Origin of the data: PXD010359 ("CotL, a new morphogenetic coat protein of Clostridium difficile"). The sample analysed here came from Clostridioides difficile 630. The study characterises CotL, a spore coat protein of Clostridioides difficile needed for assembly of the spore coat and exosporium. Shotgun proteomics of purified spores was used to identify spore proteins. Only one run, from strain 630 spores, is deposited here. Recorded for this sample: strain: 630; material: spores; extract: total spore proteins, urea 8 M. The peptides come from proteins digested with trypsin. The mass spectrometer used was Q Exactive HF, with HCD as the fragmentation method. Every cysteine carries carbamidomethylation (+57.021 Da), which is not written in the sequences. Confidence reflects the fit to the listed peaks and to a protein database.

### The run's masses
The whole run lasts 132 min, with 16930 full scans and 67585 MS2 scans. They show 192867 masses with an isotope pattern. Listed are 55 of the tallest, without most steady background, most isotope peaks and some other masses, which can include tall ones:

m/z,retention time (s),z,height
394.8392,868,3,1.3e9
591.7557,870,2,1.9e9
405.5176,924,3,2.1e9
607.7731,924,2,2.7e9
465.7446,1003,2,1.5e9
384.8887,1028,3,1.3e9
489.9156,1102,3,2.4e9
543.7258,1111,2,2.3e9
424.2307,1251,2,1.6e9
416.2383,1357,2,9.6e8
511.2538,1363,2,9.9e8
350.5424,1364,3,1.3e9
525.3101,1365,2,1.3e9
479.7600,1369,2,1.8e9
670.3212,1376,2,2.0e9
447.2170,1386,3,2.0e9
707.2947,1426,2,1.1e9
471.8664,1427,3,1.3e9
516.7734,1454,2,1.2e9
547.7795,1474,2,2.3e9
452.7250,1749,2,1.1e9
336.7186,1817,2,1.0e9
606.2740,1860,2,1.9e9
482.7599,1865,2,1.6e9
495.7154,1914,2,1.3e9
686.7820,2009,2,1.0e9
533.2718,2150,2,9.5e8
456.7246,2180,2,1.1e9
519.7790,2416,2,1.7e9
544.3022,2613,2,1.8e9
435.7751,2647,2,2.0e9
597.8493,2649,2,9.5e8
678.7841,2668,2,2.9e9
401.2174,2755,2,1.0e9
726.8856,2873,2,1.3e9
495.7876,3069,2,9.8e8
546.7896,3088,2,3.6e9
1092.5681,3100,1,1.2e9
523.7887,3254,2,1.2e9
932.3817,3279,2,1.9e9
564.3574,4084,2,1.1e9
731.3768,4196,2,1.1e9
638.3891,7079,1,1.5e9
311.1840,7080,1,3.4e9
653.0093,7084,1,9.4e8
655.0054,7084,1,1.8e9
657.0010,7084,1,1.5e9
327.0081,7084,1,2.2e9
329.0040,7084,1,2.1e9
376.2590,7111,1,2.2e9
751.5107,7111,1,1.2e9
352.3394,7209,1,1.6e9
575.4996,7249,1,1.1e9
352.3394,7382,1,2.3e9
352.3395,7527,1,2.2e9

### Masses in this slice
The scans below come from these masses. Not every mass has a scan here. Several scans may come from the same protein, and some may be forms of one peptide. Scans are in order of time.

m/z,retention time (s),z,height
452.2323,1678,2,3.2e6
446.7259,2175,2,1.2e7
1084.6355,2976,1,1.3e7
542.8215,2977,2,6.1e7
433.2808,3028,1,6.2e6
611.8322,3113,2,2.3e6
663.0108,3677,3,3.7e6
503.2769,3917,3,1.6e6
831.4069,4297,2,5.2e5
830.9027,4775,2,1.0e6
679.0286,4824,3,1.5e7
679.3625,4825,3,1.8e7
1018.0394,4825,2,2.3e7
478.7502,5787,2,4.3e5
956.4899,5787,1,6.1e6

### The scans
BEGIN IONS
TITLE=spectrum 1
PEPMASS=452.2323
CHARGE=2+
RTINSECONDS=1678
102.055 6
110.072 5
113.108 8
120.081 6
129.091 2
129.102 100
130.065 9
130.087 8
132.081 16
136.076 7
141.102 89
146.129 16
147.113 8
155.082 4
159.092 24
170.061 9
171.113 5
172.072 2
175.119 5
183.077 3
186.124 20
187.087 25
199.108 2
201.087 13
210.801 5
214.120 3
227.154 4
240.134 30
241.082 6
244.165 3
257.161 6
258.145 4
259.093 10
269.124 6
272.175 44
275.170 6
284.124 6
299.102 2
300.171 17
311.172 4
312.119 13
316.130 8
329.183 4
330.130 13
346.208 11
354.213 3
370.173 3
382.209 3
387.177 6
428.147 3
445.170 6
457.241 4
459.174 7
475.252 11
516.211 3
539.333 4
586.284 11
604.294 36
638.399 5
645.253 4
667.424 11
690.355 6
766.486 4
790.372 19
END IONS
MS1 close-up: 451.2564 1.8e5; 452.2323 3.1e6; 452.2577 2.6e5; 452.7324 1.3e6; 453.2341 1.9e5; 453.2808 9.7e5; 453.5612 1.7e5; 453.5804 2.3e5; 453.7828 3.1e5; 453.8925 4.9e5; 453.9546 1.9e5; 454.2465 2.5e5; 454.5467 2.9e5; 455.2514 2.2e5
Interpreted peaks: y1 147.113 | y4 475.252 | y5 604.294 | y6 790.372 | b2 300.171 | y1-H2O 129.102 | y1-NH3 130.087 | y2-H2O 258.145 | y3-H2O 329.183 | y4-H2O 457.241 | y5-H2O 586.284 | y6-NH3 2+ 387.177 | a2 272.175 | imm(E) 102.055 | imm(W) 159.092
Candidate: LWEQAEK
Confidence in the match: 0.75
Source protein: a variant or close relative of Uncharacterized protein (CD630_15810, Q186D6), if the peptide is right

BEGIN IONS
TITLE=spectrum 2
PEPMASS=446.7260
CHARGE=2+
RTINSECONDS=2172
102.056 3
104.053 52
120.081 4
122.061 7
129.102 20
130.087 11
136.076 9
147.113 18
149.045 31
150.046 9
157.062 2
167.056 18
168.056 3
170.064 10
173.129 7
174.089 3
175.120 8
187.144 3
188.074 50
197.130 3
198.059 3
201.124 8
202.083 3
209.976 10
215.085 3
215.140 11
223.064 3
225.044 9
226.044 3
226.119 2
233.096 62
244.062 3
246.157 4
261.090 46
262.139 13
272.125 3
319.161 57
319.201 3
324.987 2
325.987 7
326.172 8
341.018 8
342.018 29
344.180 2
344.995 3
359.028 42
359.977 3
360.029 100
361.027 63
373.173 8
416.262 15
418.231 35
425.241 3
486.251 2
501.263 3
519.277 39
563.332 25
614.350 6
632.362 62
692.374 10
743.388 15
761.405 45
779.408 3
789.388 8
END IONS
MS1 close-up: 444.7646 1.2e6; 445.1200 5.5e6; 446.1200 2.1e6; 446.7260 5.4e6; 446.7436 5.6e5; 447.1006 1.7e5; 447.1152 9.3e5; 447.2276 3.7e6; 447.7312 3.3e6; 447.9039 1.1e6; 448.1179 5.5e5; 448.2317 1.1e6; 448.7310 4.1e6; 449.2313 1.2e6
Interpreted peaks: y1 147.113 | y2 262.139 | y3 319.161 | y4 418.231 | y5 519.277 | y6 632.362 | y7 761.405 | b2 261.090 | y1-H2O 129.102 | y1-NH3 130.087 | y5-H2O 501.263 | y6-H2O 614.350 | y7-H2O 743.388 | a2 233.096 | internal TV-CO 173.129 | internal LT-CO 187.144 | internal LT-H2O 197.130 | internal TV 201.124 | internal LT 215.140 | internal VGD 272.125 | internal ELT-H2O 326.172 | internal ELT 344.180 | internal TVGD 373.173 | imm(E) 102.056 | imm(M) 104.053
Candidate: MELTVGDK
Confidence in the match: 0.99
Source protein: Co-chaperonin GroES (groES, Q18CT6)

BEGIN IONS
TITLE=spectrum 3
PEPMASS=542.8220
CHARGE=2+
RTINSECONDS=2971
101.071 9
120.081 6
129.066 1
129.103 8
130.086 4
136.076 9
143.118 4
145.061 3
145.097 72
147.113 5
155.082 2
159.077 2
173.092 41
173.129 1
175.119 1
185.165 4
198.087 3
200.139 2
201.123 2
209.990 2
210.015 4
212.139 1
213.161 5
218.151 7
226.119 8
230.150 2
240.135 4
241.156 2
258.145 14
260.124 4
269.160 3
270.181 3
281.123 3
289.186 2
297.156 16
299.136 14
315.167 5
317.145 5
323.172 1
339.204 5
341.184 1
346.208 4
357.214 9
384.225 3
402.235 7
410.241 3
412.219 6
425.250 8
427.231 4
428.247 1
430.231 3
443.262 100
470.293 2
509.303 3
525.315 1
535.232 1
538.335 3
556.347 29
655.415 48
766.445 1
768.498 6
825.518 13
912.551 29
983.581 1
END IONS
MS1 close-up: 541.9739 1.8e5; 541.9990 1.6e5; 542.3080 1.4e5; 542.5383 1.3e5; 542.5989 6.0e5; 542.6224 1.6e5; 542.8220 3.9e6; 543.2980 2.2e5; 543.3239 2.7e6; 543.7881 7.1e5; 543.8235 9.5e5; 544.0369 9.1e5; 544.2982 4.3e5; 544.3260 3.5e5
Interpreted peaks: y1 147.113 | y2 218.151 | y3 289.186 | y4 346.208 | y5 443.262 | y6 556.347 | y7 655.415 | y8 768.498 | y9 825.518 | y10 912.551 | y11 983.581 | b2 173.092 | b3 260.124 | b4 317.145 | b5 430.231 | y1-H2O 129.103 | y1-NH3 130.086 | y2-H2O 200.139 | y2-NH3 201.123 | b2-H2O 155.082 | b4-H2O 299.136 | b5-H2O 412.219 | a2 145.097 | a5 402.235 | internal GA-CO 101.071 | internal GA 129.066 | internal SG 145.061 | internal AS 159.077 | internal IV-CO 185.165 | internal IV 213.161 | internal PGA 226.119 | internal SGI-H2O 240.135 | internal SGI 258.145 | internal GIV 270.181 | internal PGAA 297.156 | internal LPGA 339.204 | internal SGIV 357.214
Candidate: TASGIVLPGAAK
Confidence in the match: 0.99
Source protein: Co-chaperonin GroES (groES, Q18CT6)

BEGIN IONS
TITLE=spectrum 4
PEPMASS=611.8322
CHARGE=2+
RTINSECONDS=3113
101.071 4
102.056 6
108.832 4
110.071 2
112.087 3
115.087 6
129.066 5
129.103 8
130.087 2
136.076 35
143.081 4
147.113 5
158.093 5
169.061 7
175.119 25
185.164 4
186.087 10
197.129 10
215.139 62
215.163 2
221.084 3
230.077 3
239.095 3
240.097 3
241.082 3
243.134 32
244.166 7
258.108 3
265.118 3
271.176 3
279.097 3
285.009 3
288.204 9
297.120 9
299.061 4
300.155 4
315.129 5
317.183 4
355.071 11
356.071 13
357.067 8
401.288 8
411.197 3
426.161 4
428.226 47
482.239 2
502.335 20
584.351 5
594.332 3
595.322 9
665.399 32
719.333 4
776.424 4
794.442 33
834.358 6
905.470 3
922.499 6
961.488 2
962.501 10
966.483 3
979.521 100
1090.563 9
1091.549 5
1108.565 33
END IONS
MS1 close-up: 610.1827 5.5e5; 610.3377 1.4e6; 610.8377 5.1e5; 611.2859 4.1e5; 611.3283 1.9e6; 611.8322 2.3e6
Interpreted peaks: y1 175.119 | y2 288.204 | y3 401.288 | y4 502.335 | y5 665.399 | y6 794.442 | y7 922.499 | y8 979.521 | y9 1108.565 | b2 243.134 | b3 300.155 | y1-NH3 158.093 | y2-NH3 271.176 | y6-H2O 776.424 | y7-NH3 905.470 | y8-NH3 962.501 | y9-H2O 1090.563 | a2 215.139 | internal GQ 186.087 | internal QE-H2O 240.097 | internal QE 258.108 | internal YT 265.118 | internal EGQ-H2O 297.120 | internal EGQ 315.129 | imm(Q) 101.071 | imm(E) 102.056 | imm(R-NH3) 112.087 | imm(Y) 136.076
Candidate: IEGQEYTILR picked at isotope +1
Confidence in the match: 0.99
Source protein: Co-chaperonin GroES (groES, Q18CT6)

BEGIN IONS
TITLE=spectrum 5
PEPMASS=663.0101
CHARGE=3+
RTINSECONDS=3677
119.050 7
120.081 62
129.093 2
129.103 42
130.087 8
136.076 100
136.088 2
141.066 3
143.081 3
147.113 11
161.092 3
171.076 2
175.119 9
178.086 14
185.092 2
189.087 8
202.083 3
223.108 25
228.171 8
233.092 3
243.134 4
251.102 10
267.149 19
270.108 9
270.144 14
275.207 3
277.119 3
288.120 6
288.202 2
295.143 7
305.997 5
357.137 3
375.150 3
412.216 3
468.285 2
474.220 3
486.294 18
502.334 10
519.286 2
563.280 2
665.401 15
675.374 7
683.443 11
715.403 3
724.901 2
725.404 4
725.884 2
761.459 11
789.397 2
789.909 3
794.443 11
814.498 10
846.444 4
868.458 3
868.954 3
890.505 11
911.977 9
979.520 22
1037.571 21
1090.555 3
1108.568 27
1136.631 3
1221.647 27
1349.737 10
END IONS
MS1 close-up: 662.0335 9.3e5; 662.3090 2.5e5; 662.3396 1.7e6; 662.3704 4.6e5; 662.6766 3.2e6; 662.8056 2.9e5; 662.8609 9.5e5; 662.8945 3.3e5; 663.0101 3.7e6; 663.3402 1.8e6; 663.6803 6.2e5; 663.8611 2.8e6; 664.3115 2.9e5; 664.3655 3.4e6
Interpreted peaks: y1 175.119 | y2 288.202 | y4 502.334 | y5 665.401 | y6 794.443 | y8 979.520 | y9 1108.568 | y10 1221.647 | y11 1349.737 | y11 2+ 675.374 | y12 2+ 724.901 | y15 2+ 868.458 | y16 2+ 911.977 | b2 251.102 | y9-H2O 1090.555 | b2-H2O 233.092 | a2 223.108 | internal VK 228.171 | internal IE 243.134 | internal GTE-H2O 270.108 | internal GTE 288.120 | internal SGTE 375.150 | imm(Y) 136.076 | y12 2+ isotope 725.404 | y15 2+ isotope 868.954
Candidate: YSGTEVKIEGQEYTILR picked at isotope +1
Confidence in the match: 0.99
Source protein: Co-chaperonin GroES (groES, Q18CT6)

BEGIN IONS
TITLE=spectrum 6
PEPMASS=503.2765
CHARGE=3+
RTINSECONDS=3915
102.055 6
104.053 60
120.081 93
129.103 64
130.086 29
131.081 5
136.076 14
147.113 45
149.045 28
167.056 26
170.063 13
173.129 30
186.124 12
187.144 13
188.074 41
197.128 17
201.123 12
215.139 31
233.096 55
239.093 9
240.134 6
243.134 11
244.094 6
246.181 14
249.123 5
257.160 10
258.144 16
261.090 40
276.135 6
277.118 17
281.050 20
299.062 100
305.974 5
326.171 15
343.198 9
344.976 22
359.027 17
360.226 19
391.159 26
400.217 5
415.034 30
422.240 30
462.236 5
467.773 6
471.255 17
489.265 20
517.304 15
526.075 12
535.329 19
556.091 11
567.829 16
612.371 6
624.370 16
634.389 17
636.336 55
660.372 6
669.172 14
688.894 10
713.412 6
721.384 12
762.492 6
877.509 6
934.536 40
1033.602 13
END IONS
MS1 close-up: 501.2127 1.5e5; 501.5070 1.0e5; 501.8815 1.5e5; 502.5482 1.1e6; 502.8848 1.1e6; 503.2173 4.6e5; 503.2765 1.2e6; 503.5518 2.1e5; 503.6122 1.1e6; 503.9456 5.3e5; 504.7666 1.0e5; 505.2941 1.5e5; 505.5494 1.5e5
Compared with scan 2, this peptide measures about 615.37 Da heavier. Shared peaks include that scan's b2 and y1. Moved by the same mass: that scan's y2 to 877.509 (y7 here), y3 to 934.536 (y8 here), y4 to 1033.602 (y9 here).
Interpreted peaks: y1 147.113 | y3 422.240 | y4 535.329 | y5 634.389 | y6 762.492 | y7 877.509 | y8 934.536 | y8 2+ 467.773 | y9 1033.602 | y9 2+ 517.304 | y10 2+ 567.829 | y11 2+ 624.370 | y12 2+ 688.894 | b2 261.090 | y1-H2O 129.103 | y1-NH3 130.086 | y2-H2O 257.160 | y2-NH3 258.144 | a2 233.096 | internal DKV 343.198 | internal VIF 360.226 | internal VGDK 400.217 | imm(E) 102.055 | imm(M) 104.053 | imm(F) 120.081
Candidate: MELTVGDKVIFQK
Confidence in the match: 0.99
Source protein: Co-chaperonin GroES (groES, Q18CT6)

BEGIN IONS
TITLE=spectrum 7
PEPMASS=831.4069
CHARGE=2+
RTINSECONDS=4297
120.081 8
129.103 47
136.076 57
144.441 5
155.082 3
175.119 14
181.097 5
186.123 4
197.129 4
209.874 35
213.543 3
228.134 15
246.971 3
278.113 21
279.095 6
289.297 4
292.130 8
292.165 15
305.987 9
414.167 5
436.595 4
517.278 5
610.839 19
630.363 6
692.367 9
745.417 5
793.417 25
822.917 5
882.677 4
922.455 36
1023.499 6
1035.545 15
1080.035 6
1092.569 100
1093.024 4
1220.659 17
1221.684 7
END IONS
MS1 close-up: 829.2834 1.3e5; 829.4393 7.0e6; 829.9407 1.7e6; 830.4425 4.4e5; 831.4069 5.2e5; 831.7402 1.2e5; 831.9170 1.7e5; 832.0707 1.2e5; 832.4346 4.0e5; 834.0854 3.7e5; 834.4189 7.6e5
Interpreted peaks: y1 175.119 | y5 517.278 | y6 630.363 | y7 793.417 | y8 922.455 | y9 1035.545 | y10 1092.569 | b2 278.113 | internal YQ 292.130 | imm(Y) 136.076
Candidate: YNYQGIEYLAEAAR picked at isotope +1
Confidence in the match: 0.99
Source protein: a variant or close relative of Uncharacterized protein (CD630_15810, Q186D6)

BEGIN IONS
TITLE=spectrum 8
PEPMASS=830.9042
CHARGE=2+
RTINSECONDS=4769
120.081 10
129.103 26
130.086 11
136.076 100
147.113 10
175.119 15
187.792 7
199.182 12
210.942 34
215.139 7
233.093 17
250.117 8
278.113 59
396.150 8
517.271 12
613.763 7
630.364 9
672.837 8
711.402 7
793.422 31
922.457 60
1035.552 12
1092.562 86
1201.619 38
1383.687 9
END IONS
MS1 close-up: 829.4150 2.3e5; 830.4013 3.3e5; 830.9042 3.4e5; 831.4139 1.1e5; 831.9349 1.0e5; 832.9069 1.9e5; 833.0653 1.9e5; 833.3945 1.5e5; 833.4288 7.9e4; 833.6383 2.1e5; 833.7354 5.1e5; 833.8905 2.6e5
Interpreted peaks: y1 175.119 | y5 517.271 | y6 630.364 | y7 793.422 | y8 922.457 | y9 1035.552 | y10 1092.562 | y12 1383.687 | b2 278.113 | a2 250.117 | imm(Y) 136.076
Candidate: YNYQGIEYLAEAAR
Confidence in the match: 0.99
Source protein: a variant or close relative of Uncharacterized protein (CD630_15810, Q186D6)

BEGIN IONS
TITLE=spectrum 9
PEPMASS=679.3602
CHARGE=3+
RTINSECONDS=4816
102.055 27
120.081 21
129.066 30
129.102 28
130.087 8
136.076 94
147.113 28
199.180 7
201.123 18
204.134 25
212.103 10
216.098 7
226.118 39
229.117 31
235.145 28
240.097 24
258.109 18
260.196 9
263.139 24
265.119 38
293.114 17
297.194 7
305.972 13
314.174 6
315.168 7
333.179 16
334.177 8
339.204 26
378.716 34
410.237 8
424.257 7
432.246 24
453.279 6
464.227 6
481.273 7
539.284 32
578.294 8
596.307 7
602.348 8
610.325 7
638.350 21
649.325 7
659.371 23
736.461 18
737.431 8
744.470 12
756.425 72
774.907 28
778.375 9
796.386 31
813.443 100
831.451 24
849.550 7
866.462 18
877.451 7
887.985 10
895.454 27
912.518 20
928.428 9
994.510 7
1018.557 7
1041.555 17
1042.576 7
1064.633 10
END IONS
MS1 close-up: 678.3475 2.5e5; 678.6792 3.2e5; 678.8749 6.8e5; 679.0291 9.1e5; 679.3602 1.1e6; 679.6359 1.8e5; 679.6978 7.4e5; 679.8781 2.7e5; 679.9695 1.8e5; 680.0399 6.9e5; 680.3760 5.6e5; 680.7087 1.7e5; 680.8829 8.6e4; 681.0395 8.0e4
Interpreted peaks: y1 147.113 | y2 204.134 | y3 333.179 | y4 432.246 | y6 602.348 | y7 659.371 | y8 756.425 | y8 2+ 378.716 | y9 813.443 | y10 912.518 | y11 1041.555 | b2 258.109 | b5 596.307 | b7 796.386 | b8 895.454 | b9 994.510 | y1-H2O 129.102 | y1-NH3 130.087 | y3-H2O 315.168 | b2-H2O 240.097 | b5-H2O 578.294 | b6-H2O 649.325 | b7-H2O 778.375 | b8-H2O 877.451 | a1 102.055 | internal EV-CO 201.123 | internal GPG 212.103 | internal QP 226.118 | internal EV 229.117 | internal IAE 314.174 | internal PQI 339.204 | internal PQIA 410.237 | internal PGGIV 424.257 | internal PQIAE 539.284 | internal PQIAEV 638.350
Candidate: EQPQIAEVVEVGPGGIVEGK picked at isotope +1
Confidence in the match: 0.99
Source protein: Co-chaperonin GroES (groES, Q18CT6)

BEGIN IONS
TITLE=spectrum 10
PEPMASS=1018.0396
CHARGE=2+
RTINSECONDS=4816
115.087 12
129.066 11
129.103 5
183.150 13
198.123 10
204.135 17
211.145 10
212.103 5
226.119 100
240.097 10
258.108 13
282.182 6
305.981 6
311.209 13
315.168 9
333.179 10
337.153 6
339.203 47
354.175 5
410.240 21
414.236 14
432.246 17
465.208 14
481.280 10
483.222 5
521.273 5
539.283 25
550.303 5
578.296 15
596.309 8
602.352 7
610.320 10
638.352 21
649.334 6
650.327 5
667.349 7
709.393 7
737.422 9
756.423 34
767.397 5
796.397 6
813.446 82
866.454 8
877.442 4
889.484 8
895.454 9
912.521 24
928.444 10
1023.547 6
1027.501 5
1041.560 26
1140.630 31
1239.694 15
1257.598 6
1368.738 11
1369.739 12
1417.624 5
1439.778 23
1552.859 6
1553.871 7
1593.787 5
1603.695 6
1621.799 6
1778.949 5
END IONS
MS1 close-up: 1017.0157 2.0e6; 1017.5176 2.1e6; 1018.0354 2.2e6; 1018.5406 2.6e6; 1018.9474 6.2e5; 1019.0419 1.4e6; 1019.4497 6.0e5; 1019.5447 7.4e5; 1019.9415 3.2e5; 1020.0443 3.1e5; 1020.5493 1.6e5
Interpreted peaks: y2 204.135 | y3 333.179 | y4 432.246 | y6 602.352 | y8 756.423 | y9 813.446 | y10 912.521 | y11 1041.560 | y12 1140.630 | y13 1239.694 | y14 1368.738 | y15 1439.778 | y16 1552.859 | y18 2+ 889.484 | b2 258.108 | b4 483.222 | b5 596.309 | b6 667.349 | b7 796.397 | b8 895.454 | y1-H2O 129.103 | y3-H2O 315.168 | y4-H2O 414.236 | y11-H2O 1023.547 | b2-H2O 240.097 | b3-H2O 337.153 | b4-H2O 465.208 | b5-H2O 578.296 | b6-H2O 649.334 | b8-H2O 877.442 | internal QP-CO 198.123 | internal GPG 212.103 | internal QP 226.119 | internal PQI 339.203 | internal QPQ 354.175 | internal PQIA 410.240 | internal PQIAE 539.283 | internal PQIAEV 638.352 | y14 isotope 1369.739 | y16 isotope 1553.871
Candidate: EQPQIAEVVEVGPGGIVEGK
Confidence in the match: 0.99
Source protein: Co-chaperonin GroES (groES, Q18CT6)

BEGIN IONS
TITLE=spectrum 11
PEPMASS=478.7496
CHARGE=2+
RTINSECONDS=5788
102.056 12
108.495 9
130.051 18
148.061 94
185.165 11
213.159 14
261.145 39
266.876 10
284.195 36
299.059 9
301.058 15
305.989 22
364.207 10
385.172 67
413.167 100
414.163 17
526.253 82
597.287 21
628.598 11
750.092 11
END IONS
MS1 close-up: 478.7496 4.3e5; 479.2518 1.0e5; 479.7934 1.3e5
Interpreted peaks: y1 148.061 | y2 261.145 | b4 413.167 | b5 526.253 | b6 597.287 | y1-H2O 130.051 | a4 385.172 | internal VL-CO 185.165 | internal VL 213.159 | internal VLA 284.195 | imm(E) 102.056
Candidate: (-17.03)-QSDVLAVIE
Confidence in the match: 0.99
Source protein: Co-chaperonin GroES (groES, Q18CT6)

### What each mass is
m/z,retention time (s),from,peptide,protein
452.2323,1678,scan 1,LWEQAEK (uncertain),"a variant or close relative of Uncharacterized protein (Q186D6), if the peptide is right"
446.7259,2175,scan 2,MELTVGDK,groES
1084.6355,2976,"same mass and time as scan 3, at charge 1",TASGIVLPGAAK,groES
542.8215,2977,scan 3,TASGIVLPGAAK,groES
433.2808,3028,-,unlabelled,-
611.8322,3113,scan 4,IEGQEYTILR picked at isotope +1,groES
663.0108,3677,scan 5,YSGTEVKIEGQEYTILR picked at isotope +1,groES
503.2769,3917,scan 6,MELTVGDKVIFQK,groES
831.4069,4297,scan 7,YNYQGIEYLAEAAR picked at isotope +1,a variant or close relative of Uncharacterized protein (Q186D6)
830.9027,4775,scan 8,YNYQGIEYLAEAAR,a variant or close relative of Uncharacterized protein (Q186D6)
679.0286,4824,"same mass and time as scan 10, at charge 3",EQPQIAEVVEVGPGGIVEGK,groES
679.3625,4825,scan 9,EQPQIAEVVEVGPGGIVEGK picked at isotope +1,groES
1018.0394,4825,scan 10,EQPQIAEVVEVGPGGIVEGK,groES
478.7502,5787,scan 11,(-17.03)-QSDVLAVIE,groES
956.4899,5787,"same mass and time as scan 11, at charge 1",(-17.03)-QSDVLAVIE,groES

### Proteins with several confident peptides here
- Scans 2, 3, 4, 5, 6, 9, 10 and 11: 7 peptides of Co-chaperonin GroES (groES, Q18CT6). These scans cover residues 21-52 and 56-94 of its 94 residues.